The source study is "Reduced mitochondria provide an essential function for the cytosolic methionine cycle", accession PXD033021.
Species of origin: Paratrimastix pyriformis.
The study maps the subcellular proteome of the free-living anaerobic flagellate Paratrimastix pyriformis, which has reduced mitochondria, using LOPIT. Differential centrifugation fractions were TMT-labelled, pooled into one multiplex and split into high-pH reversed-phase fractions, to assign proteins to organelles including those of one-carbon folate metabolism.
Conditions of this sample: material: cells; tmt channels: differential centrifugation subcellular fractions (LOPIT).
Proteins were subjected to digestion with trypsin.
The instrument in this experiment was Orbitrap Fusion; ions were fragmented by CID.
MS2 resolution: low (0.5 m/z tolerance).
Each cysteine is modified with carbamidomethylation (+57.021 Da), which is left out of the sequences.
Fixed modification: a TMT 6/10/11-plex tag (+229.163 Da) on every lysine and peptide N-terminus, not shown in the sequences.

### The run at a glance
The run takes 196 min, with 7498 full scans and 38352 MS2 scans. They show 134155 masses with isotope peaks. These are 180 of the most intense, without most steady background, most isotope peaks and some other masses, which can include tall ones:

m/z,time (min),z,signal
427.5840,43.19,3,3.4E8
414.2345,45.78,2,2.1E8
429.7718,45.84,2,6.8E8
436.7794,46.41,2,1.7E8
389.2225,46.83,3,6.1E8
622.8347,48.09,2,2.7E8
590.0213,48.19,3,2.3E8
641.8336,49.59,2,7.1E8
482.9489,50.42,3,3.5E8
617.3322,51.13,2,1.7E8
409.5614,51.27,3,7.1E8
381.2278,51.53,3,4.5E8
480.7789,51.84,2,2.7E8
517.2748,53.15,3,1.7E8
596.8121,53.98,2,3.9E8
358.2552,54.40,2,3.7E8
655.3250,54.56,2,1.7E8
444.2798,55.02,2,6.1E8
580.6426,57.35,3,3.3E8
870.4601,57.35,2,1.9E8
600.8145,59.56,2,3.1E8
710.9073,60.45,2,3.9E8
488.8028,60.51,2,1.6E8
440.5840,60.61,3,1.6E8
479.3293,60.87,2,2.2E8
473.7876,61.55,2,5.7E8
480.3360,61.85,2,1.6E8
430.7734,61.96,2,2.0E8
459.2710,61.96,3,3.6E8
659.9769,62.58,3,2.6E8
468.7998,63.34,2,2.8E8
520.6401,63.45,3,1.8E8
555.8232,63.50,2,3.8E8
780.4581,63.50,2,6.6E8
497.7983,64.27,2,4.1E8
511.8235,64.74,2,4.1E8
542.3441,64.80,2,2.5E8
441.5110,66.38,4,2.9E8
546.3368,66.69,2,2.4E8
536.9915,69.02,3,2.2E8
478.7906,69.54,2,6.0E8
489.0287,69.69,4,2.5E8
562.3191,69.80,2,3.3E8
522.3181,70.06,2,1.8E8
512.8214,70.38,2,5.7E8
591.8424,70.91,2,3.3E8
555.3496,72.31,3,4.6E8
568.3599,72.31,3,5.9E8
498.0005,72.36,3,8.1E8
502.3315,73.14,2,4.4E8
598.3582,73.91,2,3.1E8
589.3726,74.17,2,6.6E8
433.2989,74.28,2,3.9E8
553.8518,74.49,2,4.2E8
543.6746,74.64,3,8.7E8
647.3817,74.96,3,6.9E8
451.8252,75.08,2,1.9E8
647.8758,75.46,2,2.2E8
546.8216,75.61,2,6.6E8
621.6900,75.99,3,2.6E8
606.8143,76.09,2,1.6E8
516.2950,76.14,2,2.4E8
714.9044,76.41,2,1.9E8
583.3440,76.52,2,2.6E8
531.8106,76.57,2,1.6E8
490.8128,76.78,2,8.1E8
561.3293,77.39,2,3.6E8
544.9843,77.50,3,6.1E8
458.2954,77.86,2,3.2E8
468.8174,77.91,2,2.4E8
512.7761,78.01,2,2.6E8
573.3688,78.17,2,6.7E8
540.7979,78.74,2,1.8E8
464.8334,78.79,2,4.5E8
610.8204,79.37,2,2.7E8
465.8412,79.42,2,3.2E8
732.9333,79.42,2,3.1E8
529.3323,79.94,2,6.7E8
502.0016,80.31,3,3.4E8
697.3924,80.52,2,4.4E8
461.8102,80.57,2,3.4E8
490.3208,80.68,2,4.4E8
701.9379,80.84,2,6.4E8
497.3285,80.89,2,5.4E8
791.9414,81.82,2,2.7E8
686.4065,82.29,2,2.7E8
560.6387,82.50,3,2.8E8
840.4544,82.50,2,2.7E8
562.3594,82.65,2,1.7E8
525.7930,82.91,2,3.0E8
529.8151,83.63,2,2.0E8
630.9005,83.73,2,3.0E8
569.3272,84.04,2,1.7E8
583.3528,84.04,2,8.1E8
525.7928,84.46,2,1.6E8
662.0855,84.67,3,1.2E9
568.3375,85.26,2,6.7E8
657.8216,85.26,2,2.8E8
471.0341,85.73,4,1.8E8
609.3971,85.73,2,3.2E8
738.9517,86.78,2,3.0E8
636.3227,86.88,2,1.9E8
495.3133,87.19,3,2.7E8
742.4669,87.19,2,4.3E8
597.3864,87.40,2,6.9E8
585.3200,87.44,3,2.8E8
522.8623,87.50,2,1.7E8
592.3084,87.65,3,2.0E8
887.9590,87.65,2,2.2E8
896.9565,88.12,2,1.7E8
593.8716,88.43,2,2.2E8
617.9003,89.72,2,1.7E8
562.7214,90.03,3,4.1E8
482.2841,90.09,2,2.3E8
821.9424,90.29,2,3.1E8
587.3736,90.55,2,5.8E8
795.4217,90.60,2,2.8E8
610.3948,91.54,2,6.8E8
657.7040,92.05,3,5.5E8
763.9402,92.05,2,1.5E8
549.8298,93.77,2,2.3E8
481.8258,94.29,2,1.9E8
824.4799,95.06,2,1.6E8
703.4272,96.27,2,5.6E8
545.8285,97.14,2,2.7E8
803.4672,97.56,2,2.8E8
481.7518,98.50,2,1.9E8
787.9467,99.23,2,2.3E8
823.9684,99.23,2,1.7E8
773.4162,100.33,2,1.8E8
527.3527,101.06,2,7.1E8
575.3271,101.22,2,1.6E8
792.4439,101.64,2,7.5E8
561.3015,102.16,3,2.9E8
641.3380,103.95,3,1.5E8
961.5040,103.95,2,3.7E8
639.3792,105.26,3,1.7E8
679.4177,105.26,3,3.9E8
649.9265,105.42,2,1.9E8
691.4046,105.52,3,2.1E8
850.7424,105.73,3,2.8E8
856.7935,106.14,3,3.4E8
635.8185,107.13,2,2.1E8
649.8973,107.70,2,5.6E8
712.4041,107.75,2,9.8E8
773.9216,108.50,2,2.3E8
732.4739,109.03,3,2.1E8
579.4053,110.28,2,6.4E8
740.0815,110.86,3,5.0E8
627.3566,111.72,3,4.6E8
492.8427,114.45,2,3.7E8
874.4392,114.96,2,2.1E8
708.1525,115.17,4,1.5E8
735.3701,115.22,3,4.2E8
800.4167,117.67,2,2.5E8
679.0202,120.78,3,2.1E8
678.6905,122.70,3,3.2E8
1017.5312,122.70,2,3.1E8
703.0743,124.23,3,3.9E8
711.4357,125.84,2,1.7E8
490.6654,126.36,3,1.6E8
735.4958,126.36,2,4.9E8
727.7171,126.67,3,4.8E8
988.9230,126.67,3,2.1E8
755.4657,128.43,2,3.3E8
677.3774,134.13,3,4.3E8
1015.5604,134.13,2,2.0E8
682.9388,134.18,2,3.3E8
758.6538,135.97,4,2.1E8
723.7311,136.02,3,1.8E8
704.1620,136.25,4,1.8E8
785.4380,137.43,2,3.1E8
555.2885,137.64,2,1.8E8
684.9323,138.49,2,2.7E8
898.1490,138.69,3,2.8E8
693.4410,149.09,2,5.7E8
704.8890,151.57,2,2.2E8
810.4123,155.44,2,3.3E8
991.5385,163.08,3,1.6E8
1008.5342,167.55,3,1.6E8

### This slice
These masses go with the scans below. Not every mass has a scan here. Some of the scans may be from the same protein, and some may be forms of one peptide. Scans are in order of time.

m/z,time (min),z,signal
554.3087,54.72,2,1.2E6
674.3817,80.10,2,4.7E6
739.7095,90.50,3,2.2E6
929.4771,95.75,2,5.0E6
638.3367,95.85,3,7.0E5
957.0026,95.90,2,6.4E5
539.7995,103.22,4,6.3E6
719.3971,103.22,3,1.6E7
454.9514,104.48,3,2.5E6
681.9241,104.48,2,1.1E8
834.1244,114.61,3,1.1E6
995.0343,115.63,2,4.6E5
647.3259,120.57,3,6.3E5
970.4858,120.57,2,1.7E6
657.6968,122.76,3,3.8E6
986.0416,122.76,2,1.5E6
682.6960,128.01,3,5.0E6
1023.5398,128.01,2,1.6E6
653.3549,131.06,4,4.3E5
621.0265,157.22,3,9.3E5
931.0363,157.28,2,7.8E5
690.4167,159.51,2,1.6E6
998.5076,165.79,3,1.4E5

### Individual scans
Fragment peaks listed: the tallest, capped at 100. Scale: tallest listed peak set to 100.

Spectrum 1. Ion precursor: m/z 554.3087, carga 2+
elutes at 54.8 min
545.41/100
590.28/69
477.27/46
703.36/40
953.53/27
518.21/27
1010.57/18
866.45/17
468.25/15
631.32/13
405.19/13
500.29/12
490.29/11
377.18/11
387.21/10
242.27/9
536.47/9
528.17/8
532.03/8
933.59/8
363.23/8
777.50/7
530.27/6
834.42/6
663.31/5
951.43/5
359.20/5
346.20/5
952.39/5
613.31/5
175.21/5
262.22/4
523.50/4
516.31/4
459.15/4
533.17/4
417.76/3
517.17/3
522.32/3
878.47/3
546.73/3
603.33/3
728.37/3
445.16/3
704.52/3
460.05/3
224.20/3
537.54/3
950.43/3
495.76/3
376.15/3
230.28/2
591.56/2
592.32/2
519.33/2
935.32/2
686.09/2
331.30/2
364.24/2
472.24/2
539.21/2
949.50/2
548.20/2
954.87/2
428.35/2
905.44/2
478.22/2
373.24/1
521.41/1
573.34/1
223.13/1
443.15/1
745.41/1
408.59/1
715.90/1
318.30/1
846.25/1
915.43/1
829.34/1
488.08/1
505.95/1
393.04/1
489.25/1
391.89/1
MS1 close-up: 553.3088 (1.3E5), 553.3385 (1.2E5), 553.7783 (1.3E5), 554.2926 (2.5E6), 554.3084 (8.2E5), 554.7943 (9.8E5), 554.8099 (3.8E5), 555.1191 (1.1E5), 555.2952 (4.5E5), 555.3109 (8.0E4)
What it could be: {"TNAFNGVR": 0.99}
Source protein: Protein transport protein SEC23 (PAPYR_4049, A0ABQ8UL90)
Assigned peaks: y1 175.21; b3 516.31; parent-18^2+ 545.41; b6 834.42; b7 933.59

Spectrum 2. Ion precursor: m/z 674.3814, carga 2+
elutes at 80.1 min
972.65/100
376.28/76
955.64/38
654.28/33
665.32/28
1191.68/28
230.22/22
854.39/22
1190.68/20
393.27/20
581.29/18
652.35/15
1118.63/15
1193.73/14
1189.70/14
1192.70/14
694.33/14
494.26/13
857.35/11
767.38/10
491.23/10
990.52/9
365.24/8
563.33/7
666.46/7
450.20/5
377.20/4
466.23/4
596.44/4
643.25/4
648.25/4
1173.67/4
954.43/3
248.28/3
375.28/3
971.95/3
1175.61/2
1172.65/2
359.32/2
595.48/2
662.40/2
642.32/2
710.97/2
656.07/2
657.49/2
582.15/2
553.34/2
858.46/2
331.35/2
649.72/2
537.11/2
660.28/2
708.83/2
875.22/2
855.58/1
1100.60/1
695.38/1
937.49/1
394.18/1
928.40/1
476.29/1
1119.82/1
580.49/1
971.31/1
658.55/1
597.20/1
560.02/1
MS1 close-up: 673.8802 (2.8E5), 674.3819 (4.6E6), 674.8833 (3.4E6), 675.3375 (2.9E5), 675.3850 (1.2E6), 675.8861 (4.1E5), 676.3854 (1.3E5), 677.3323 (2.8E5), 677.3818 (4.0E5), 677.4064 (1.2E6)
What it could be: {"YTSIYDK": 0.99}
Source protein: Uncharacterized protein (PAPYR_515, A0ABQ8UVU6)
Assigned peaks: y1-17 359.32; a1 365.24; y4-18^2+ 375.28; y1 376.28; y1 isotope 377.20; b1 393.27; b1 isotope 394.18; a2 466.23; y2 491.23; b2 494.26; b3-18 563.33; b3 581.29; b3 isotope 582.15; y3 654.28; parent-18^2+ 665.32; b4 694.33; b4 isotope 695.38; y4 767.38; y5 854.39; y5 isotope 855.58; b5 857.35; b5 isotope 858.46; b6-18 954.43; y6 955.64; b6 972.65

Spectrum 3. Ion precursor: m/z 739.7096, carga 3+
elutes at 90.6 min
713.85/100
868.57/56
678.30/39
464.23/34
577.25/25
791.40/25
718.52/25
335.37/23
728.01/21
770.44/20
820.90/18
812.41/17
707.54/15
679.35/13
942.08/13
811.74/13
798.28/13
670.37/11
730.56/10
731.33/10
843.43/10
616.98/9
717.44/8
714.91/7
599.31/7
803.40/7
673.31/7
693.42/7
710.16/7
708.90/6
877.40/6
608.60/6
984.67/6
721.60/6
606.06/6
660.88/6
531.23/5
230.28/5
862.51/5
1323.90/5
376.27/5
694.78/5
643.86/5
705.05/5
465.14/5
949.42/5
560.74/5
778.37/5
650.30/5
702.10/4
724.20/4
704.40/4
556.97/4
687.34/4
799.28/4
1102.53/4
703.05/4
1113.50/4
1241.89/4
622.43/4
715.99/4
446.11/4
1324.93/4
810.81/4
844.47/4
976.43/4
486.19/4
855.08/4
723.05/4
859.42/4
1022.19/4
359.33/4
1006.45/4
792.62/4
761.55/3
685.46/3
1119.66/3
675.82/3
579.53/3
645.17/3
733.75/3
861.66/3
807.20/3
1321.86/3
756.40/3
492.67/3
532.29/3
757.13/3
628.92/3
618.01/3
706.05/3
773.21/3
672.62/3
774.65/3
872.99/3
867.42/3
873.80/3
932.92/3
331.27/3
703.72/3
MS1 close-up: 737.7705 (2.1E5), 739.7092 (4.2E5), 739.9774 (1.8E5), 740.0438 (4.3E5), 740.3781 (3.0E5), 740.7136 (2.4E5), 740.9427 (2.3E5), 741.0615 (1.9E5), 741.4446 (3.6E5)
What it could be: {"AGQLAQGEEQNALTLECR": 0.99}
Source protein: Uncharacterized protein (PAPYR_515, A0ABQ8UVU6)
Assigned peaks: y3-18 446.11; y3 464.23; y3 isotope 465.14; b3 486.19; y4 577.25; b4 599.31; b5 670.37; y5 678.30; y5 isotope 679.35; b12^2+ 713.85; b13^2+ or a6 770.44; y6 791.40; b14-18^2+ or b14-17^2+ 812.41; b14^2+ 820.90; y7 862.51; b15-18^2+ 868.57; b16^2+ 942.08; y8 976.43; b9 1113.50

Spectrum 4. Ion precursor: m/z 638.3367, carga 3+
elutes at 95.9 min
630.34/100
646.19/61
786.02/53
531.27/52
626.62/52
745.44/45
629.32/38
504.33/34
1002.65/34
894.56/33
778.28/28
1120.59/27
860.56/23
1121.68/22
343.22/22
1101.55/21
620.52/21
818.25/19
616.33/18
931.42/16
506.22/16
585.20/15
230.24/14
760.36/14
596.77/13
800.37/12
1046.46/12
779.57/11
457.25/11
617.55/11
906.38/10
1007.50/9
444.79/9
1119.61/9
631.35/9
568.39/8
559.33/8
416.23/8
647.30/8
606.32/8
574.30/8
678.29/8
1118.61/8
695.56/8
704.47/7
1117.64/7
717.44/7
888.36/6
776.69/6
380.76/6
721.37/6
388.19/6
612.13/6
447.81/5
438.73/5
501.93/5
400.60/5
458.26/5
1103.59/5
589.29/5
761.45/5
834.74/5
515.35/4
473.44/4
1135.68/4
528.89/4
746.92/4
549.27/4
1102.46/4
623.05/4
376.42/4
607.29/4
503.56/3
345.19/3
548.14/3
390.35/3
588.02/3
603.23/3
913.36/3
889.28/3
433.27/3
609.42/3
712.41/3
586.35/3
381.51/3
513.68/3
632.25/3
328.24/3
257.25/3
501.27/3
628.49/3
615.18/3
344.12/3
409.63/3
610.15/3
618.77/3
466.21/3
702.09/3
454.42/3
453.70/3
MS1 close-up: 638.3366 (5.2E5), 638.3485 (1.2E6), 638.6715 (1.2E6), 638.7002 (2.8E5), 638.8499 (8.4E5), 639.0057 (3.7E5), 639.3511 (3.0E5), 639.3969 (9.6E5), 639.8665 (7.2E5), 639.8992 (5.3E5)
What it could be: {"LATYTDLQGTNYPAR": 0.99}
Source protein: Uncharacterized protein (PAPYR_5842, A0ABQ8UM70)
Assigned peaks: y3 or b1 343.22; y8-18^2+ 444.79; y8^2+ 453.70; b7^2+ 504.33; y4 506.22; b3 515.35; b9^2+ 596.77; y5 620.52; b4 678.29; y6 721.37; y7 778.28; b5 779.57; y14^2+ or b12^2+ 786.02; b6 894.56; y8 906.38; b7 1007.50; b8 1135.68

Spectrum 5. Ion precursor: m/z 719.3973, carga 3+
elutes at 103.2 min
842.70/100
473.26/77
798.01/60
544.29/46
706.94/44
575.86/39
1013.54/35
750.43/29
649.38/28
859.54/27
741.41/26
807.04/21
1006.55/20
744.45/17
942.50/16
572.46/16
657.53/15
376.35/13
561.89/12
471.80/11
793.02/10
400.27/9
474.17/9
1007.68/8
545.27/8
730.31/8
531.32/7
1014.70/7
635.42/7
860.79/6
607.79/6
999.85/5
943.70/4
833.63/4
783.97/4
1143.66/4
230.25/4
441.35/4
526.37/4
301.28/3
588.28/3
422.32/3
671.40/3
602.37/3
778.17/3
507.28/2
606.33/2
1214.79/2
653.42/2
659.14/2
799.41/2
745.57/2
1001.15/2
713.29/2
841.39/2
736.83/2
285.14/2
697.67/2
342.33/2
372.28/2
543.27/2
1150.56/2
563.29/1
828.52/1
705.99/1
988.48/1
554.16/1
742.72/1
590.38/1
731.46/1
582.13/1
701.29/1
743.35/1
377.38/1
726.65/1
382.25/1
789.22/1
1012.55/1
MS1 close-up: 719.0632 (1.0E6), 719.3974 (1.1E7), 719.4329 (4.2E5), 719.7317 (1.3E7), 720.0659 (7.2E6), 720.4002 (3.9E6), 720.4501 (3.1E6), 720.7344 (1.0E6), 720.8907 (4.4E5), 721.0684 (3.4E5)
What it could be: {"NEEGALVAHFDSIAPK": 0.99}
Source protein: Translocon-associated protein subunit beta (PAPYR_460, A0ABQ8UXJ0)
Assigned peaks: y1 376.35; y1 isotope 377.38; b7^2+ 471.80; b2 or y2 473.26; b8^2+ 507.28; y3-18 526.37; y3 544.29; y3 isotope 545.27; y8^2+ 572.46; b9^2+ 575.86; b3 602.37; y9^2+ 607.79; b10^2+ 649.38; y4 or y10^2+ 657.53; b11^2+ 706.94; b5 730.31; b5 isotope 731.46; y5 744.45; y5 isotope 745.57; b12^2+ 750.43; y13^2+ 778.17; b13-18^2+ 798.01; b13^2+ 807.04; y14^2+ or b14^2+ 842.70; y6 859.54; b7 942.50; y7 1006.55; y7 isotope 1007.68; b8 1013.54; b8 isotope 1014.70; y8 1143.66; b9 1150.56; y9 1214.79

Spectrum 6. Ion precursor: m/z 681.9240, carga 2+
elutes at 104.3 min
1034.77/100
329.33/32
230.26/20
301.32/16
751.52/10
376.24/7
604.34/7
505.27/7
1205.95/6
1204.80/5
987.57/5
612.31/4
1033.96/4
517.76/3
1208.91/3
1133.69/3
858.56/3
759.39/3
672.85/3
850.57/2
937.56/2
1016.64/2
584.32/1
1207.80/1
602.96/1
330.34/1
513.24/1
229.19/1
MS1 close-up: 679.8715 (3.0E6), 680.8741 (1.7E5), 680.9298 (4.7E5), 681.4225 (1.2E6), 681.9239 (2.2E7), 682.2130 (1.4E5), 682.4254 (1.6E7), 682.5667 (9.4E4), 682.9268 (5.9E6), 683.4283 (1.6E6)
What it could be: {"VPSVFVEK": 0.99}
Source protein: Translocon-associated protein subunit beta (PAPYR_460, A0ABQ8UXJ0)
Assigned peaks: a1 301.32; b1 329.33; y1 376.24; y2 505.27; b3 513.24; y7^2+ 517.76; y3 604.34; b4 612.31; parent-18^2+ 672.85; y4 751.52; b5 759.39; y5 850.57; b6 858.56; y6 937.56; b7 987.57; y7-18 1016.64; y7 1034.77

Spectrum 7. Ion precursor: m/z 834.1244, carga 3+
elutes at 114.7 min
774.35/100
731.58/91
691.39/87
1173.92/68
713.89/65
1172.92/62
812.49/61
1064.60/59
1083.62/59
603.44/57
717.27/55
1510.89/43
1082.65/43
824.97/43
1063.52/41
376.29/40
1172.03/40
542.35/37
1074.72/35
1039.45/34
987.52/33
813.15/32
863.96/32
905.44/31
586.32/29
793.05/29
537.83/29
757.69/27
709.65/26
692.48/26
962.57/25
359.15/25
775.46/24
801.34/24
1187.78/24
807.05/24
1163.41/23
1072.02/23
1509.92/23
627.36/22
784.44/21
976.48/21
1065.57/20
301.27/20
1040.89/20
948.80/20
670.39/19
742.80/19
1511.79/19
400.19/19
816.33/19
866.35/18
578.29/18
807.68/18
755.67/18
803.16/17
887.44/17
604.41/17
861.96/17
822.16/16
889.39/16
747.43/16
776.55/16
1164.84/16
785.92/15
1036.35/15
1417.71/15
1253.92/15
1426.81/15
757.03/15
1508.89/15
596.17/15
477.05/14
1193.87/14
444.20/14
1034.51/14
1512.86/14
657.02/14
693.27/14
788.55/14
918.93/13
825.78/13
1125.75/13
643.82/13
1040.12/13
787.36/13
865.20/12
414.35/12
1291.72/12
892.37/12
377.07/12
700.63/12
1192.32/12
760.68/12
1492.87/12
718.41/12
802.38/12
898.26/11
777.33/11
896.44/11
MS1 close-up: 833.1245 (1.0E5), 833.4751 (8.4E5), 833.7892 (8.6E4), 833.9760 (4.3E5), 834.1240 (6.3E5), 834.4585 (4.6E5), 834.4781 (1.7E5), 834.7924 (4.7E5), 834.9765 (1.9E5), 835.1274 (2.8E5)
What it could be: {"APPPVPAQSPDMPVLGPDEK": 0.99}
Source protein: Uncharacterized protein (PAPYR_515, A0ABQ8UVU6)
Assigned peaks: b1 301.27; y4^2+ or y1-17 359.15; y1 376.29; y6^2+ 444.20; y8^2+ 542.35; b10^2+ 586.32; b11^2+ 643.82; b5 691.39; b5 isotope 692.48; b12^2+ 709.65; y11^2+ 713.89; y4 717.27; y4 isotope 718.41; y12^2+ or b13^2+ 757.69; y5 774.35; y5 isotope 775.46; b6 788.55; b14^2+ 807.68; b15^2+ 863.96; y6 887.44; b16^2+ 892.37; y15^2+ 905.44; b8 987.52; b19^2+ 1063.52; b9 1074.72; y8 1083.62; b12 1417.71; y11 1426.81

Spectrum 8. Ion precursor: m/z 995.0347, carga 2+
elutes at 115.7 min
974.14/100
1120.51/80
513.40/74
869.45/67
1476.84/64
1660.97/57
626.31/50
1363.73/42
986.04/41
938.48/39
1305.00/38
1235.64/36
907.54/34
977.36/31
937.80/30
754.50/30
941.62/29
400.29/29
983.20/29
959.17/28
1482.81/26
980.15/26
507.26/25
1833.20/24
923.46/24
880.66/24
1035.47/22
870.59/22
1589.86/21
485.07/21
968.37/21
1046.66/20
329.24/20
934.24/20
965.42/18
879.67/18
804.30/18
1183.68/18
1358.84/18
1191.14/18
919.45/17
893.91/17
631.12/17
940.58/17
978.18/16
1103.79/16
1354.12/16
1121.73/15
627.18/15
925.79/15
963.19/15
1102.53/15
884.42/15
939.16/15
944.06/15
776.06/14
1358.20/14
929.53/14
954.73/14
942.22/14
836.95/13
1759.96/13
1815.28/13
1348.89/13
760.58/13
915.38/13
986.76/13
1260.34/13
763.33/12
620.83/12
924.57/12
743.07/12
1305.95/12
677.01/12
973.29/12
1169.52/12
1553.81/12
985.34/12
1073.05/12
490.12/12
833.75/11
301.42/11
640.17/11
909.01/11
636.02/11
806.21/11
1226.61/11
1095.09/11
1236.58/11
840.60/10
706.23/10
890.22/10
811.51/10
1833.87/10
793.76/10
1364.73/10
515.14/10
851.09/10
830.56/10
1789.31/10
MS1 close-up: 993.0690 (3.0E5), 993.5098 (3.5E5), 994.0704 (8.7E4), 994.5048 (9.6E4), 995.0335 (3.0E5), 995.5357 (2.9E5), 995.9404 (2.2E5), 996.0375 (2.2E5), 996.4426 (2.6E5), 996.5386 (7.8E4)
What it could be: {"VAIIQDEGQGIEANFR": 0.99}
Source protein: Uncharacterized protein (PAPYR_515, A0ABQ8UVU6)
Assigned peaks: b1 329.24; b2 400.29; y4 507.26; b3 513.40; b4 626.31; b4 isotope 627.18; b5 754.50; b6 869.45; b6 isotope 870.59; parent-18^2+ 986.04; y10-18 1102.53; y10 1120.51; b9 1183.68; y11 1235.64; y11 isotope 1236.58; y12 1363.73; y12 isotope 1364.73; y13 1476.84; b12 1482.81; b13 1553.81; y14 1589.86; y15 1660.97

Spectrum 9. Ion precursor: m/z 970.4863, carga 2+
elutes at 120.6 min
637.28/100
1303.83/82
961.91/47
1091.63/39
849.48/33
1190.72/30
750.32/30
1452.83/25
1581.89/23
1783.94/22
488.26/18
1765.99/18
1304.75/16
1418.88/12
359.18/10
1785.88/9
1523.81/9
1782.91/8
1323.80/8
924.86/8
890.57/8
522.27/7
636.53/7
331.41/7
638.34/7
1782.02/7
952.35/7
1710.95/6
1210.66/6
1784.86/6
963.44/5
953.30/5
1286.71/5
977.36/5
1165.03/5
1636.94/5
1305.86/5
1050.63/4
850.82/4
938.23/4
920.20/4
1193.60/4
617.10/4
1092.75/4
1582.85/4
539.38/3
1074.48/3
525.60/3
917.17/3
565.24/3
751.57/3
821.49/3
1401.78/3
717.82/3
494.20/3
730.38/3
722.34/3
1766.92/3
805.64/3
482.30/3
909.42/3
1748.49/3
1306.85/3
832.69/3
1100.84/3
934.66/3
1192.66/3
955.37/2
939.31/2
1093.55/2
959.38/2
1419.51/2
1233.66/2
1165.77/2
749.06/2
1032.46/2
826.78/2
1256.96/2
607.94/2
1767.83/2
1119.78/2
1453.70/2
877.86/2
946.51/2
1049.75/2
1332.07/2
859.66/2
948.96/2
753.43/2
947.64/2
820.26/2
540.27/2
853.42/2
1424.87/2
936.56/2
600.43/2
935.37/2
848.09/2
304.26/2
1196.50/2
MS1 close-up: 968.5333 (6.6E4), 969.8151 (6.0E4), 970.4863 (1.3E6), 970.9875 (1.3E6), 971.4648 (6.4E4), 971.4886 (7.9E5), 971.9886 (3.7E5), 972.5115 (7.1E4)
What it could be: {"EYDLVNSCLEAIER": 0.99}
Source protein: Uncharacterized protein (PAPYR_515, A0ABQ8UVU6)
Assigned peaks: y2 304.26; a1 331.41; b1 359.18; y4 488.26; b2 522.27; y5-17 600.43; b3 637.28; b3 isotope 638.34; y6 730.38; b4 750.32; a5 821.49; b5 849.48; y7 890.57; parent-18^2+ 961.91; b7 1050.63; y9 1091.63; y9 isotope 1092.75; y10 1190.72; b8-18 1192.66; b8-17 1193.60; b8 1210.66; y11-17 1286.71; y11 1303.83; y11 isotope 1304.75; b9 1323.80; y12-17 1401.78; y12 1418.88; b10 1452.83; b10 isotope 1453.70; b11 1523.81; y13 1581.89; y13 isotope 1582.85; b12 1636.94; b13 1765.99; b13 isotope 1766.92

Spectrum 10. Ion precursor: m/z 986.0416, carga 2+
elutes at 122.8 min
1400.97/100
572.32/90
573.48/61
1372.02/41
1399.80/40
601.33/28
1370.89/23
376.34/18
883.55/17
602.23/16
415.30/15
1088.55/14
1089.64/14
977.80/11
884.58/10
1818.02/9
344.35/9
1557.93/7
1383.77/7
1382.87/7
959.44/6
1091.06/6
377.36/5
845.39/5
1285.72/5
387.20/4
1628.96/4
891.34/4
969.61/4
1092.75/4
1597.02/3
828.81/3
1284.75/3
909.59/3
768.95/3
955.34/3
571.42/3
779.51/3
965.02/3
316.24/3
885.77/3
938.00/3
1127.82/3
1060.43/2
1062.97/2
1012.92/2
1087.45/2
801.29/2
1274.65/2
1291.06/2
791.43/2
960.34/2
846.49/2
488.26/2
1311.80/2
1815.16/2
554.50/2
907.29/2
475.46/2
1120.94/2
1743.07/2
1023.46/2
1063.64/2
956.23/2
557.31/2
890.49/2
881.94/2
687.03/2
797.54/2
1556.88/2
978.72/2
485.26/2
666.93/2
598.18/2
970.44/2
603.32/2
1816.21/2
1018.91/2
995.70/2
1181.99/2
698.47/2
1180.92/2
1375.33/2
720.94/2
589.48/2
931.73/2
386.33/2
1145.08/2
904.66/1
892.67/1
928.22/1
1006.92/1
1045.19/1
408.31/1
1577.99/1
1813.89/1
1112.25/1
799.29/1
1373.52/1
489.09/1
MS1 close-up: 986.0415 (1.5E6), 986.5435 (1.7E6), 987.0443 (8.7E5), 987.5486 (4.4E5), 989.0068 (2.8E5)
What it could be: {"NAWPFNEPVDPVK": 0.99}
Source protein: RING3 protein (PAPYR_8062, A0ABQ8UEW8)
Assigned peaks: a1 316.24; b1 344.35; y1 376.34; y1 isotope 377.36; a2 387.20; b2 415.30; y3 572.32; b3 601.33; b5 845.39; b5 isotope 846.49; y6 883.55; y6 isotope 884.58; b6 959.44; b6 isotope 960.34; b7 1088.55; b9 1284.75; y10 1370.89; b10-17 1382.87; b10-17 isotope 1383.77; b10 1399.80

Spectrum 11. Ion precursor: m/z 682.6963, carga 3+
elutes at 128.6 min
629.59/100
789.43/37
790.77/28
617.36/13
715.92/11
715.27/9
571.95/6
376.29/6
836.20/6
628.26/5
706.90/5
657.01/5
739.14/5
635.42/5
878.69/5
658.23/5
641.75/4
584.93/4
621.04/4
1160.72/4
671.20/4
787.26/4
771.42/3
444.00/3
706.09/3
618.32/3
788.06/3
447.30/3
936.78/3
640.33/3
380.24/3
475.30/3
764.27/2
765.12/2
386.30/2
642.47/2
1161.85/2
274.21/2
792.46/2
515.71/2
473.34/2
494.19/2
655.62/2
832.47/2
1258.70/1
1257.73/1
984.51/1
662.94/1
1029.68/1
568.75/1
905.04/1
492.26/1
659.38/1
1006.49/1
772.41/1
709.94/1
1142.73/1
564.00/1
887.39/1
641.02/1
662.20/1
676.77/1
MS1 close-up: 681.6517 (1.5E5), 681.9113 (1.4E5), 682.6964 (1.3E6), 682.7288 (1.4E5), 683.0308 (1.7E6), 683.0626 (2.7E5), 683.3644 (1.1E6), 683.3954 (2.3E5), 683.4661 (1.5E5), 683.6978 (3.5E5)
What it could be: {"TIITMPPGQNFPMDVR": 0.99}
Source protein: Translocon-associated protein subunit beta (PAPYR_460, A0ABQ8UXJ0)
Assigned peaks: b9^2+ 584.93; y5 617.36; y5 isotope 618.32; y11^2+ 629.59; b11^2+ 715.27; b5-18 771.42; b5-18 isotope 772.41; b5 789.43; b15^2+ 936.78; y10 1160.72; y10 isotope 1161.85

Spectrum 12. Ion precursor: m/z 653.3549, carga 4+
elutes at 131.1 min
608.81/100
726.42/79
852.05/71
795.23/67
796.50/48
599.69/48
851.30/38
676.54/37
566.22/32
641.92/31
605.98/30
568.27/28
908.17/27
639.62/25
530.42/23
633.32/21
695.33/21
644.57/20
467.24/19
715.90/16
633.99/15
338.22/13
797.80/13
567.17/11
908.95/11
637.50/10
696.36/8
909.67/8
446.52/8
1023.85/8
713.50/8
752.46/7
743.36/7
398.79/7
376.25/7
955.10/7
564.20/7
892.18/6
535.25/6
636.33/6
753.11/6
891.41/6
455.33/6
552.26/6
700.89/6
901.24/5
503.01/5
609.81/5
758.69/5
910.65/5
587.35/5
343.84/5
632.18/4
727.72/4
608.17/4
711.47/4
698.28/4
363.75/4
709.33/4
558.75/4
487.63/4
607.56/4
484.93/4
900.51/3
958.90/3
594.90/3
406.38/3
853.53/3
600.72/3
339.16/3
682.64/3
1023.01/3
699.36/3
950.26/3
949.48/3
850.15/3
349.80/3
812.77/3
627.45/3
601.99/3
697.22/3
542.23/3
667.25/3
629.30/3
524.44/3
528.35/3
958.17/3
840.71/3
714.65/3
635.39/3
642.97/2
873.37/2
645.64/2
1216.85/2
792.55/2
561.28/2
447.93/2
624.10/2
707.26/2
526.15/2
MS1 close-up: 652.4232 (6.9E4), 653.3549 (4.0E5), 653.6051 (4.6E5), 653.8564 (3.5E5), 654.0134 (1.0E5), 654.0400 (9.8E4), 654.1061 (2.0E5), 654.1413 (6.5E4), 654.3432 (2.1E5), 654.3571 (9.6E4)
What it could be: {"HAEMLTFRPIYILTEVEYR": 0.99}
Source protein: Translocon-associated protein subunit beta (PAPYR_460, A0ABQ8UXJ0)
Assigned peaks: y2 338.22; y3 467.24; b7^2+ or b11^3+ 530.42; y4 566.22; b12^3+ 568.27; b13^3+ 605.98; b8^2+ 608.81; b14^3+ 639.62; y5 695.33; y5 isotope 696.36; b11^2+ 795.23; y6 796.50; b12^2+ 851.30; b13^2+ 908.17

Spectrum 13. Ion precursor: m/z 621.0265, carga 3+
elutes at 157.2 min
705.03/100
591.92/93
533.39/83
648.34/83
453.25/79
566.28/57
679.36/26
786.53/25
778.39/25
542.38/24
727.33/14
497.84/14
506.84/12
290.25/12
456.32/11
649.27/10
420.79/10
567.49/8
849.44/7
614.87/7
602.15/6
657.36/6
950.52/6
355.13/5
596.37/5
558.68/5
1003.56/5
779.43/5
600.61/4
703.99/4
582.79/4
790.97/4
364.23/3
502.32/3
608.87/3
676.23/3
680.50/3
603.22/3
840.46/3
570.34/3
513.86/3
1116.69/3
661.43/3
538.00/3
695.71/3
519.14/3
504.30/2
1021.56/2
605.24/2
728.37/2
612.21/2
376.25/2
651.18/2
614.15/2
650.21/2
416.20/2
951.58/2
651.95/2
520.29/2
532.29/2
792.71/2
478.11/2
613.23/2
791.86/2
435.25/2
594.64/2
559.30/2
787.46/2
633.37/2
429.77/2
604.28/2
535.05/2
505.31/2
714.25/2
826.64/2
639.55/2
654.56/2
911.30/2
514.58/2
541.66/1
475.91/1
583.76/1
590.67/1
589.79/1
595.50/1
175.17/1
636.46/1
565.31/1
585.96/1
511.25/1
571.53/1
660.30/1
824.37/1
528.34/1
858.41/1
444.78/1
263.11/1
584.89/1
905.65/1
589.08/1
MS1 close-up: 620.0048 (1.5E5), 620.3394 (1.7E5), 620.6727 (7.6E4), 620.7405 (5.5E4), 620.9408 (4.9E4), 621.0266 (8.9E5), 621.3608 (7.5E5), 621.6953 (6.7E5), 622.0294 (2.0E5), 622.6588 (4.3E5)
What it could be: {"ADPTILATAVLLYDR": 0.99}
Source protein: Uncharacterized protein (PAPYR_515, A0ABQ8UVU6)
Assigned peaks: y2 290.25; b2 416.20; b6^2+ 420.79; y3 453.25; b7^2+ 456.32; b8-18^2+ 497.84; b8^2+ 506.84; b9-18^2+ 533.39; b9^2+ 542.38; y4 566.28; b10^2+ 591.92; b4-18 596.37; b11^2+ 648.34; y5-18 661.43; y5 679.36; y5 isotope 680.50; b12^2+ 705.03; b5 727.33; b5 isotope 728.37; y6 778.39; y6 isotope 779.43; b13^2+ 786.53; b6 840.46; y7 849.44; y8 950.52; y8 isotope 951.58; y9-18 1003.56; y9 1021.56

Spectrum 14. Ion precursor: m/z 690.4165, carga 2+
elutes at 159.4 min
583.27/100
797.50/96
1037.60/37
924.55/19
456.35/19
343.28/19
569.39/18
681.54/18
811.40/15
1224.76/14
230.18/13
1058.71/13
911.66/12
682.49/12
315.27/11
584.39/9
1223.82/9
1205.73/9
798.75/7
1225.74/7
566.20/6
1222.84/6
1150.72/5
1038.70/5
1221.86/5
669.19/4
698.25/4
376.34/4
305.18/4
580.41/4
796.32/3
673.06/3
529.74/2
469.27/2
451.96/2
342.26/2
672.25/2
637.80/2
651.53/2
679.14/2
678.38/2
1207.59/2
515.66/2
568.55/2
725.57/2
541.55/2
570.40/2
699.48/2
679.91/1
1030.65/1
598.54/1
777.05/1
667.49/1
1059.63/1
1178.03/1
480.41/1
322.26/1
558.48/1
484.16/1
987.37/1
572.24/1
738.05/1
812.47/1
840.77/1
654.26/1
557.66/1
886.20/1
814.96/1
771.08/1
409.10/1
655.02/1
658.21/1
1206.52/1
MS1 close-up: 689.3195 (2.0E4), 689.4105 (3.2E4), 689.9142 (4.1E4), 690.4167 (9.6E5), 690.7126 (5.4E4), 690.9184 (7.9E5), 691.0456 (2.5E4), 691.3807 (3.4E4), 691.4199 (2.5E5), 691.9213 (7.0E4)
What it could be: {"ILLLDNFFR": 0.99}
Source protein: Protein transport protein SEC23 (PAPYR_4049, A0ABQ8UL90)
Assigned peaks: y2-17 305.18; a1 315.27; b1 343.28; b2 456.35; y3 469.27; y4-17 566.20; b3 569.39; b3 isotope 570.40; y4 583.27; y4 isotope 584.39; parent-18^2+ 681.54; y5 698.25; b5 797.50; y6 811.40; y6 isotope 812.47; b6 911.66; y7 924.55; y8 1037.60; y8 isotope 1038.70; b7 1058.71; b7 isotope 1059.63; b8 1205.73

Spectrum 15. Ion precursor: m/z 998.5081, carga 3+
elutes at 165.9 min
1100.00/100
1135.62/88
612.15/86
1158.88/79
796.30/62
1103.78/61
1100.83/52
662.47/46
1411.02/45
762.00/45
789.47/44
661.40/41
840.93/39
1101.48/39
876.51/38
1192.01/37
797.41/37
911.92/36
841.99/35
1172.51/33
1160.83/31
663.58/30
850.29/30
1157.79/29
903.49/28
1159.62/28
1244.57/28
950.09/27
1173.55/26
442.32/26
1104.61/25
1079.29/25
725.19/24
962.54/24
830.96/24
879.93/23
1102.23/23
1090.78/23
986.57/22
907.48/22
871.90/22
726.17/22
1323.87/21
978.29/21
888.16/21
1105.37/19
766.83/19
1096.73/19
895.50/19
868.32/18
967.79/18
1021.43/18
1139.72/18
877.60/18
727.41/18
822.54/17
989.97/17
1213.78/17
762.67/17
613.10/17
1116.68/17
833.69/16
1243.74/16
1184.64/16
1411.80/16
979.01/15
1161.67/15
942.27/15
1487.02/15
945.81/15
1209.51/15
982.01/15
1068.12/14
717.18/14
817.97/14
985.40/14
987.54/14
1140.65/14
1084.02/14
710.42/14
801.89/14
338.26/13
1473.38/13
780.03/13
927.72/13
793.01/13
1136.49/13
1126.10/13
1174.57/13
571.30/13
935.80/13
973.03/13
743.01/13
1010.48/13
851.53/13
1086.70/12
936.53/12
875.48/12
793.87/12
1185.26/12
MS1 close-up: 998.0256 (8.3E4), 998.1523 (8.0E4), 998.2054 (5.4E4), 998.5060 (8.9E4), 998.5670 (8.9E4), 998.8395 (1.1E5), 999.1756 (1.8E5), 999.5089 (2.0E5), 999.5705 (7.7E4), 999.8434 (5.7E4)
What it could be: {"FIDAINTVGYQADLAYNVALCNYR": 0.99}
Source protein: Tetratricopeptide repeat protein 30A (PAPYR_3012, A0ABQ8UNL4)
Assigned peaks: y2 338.26; y4 612.15; y4 isotope 613.10; y5 725.19; b12^2+ 762.00; b5 789.47; y6 796.30; y6 isotope 797.41; y7 895.50; b6 903.49; b15^2+ 911.92; b7-18 or y17-18^2+ 986.57; b18^2+ 1100.00; y20^2+ 1159.62; b9 1160.83; b9 isotope 1161.67; y9 1172.51; y9 isotope 1173.55; b20^2+ 1192.01; y10 or y22-18^2+ 1243.74; b10 1323.87

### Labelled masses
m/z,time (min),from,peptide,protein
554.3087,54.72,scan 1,TNAFNGVR,Protein transport protein SEC23 (A0ABQ8UL90)
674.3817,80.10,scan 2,YTSIYDK,Uncharacterized protein (A0ABQ8UVU6)
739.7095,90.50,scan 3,AGQLAQGEEQNALTLECR,Uncharacterized protein (A0ABQ8UVU6)
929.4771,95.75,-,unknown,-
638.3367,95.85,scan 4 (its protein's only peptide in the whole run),LATYTDLQGTNYPAR,Uncharacterized protein (A0ABQ8UM70) (rests on one peptide)
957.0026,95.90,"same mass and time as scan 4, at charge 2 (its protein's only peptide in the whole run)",LATYTDLQGTNYPAR,Uncharacterized protein (A0ABQ8UM70) (rests on one peptide)
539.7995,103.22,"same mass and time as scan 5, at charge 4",NEEGALVAHFDSIAPK,Translocon-associated protein subunit beta (A0ABQ8UXJ0)
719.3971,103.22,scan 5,NEEGALVAHFDSIAPK,Translocon-associated protein subunit beta (A0ABQ8UXJ0)
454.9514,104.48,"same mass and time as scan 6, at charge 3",VPSVFVEK,Translocon-associated protein subunit beta (A0ABQ8UXJ0)
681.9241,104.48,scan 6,VPSVFVEK,Translocon-associated protein subunit beta (A0ABQ8UXJ0)
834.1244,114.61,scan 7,APPPVPAQSPDMPVLGPDEK,Uncharacterized protein (A0ABQ8UVU6)
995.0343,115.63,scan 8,VAIIQDEGQGIEANFR,Uncharacterized protein (A0ABQ8UVU6)
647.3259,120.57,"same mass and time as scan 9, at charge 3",EYDLVNSCLEAIER,Uncharacterized protein (A0ABQ8UVU6)
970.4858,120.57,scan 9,EYDLVNSCLEAIER,Uncharacterized protein (A0ABQ8UVU6)
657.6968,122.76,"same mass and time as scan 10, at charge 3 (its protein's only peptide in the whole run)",NAWPFNEPVDPVK,RING3 protein (A0ABQ8UEW8) (rests on one peptide)
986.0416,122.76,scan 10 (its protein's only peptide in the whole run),NAWPFNEPVDPVK,RING3 protein (A0ABQ8UEW8) (rests on one peptide)
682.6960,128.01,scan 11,TIITMPPGQNFPMDVR,Translocon-associated protein subunit beta (A0ABQ8UXJ0)
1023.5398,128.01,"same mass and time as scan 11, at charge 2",TIITMPPGQNFPMDVR,Translocon-associated protein subunit beta (A0ABQ8UXJ0)
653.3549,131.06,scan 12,HAEMLTFRPIYILTEVEYR,Translocon-associated protein subunit beta (A0ABQ8UXJ0)
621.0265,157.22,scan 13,ADPTILATAVLLYDR,Uncharacterized protein (A0ABQ8UVU6)
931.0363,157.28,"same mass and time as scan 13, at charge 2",ADPTILATAVLLYDR,Uncharacterized protein (A0ABQ8UVU6)
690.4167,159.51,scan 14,ILLLDNFFR,Protein transport protein SEC23 (A0ABQ8UL90)
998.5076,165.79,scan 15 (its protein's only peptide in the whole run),FIDAINTVGYQADLAYNVALCNYR,Tetratricopeptide repeat protein 30A (A0ABQ8UNL4) (rests on one peptide)

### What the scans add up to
- Scans 1 and 14: 2 peptides of Protein transport protein SEC23 (PAPYR_4049, A0ABQ8UL90). These scans cover residues 175-182 and 621-629 of its 732 residues.
- Scans 2, 3, 7, 8, 9 and 13: 6 peptides of Uncharacterized protein (PAPYR_515, A0ABQ8UVU6). These scans cover residues 135-152, 217-223, 229-257, 335-350 and 420-439 of its 487 residues.
- Scans 5, 6, 11 and 12: 4 peptides of Translocon-associated protein subunit beta (PAPYR_460, A0ABQ8UXJ0). These scans cover residues 32-55, 88-103 and 147-165 of its 206 residues.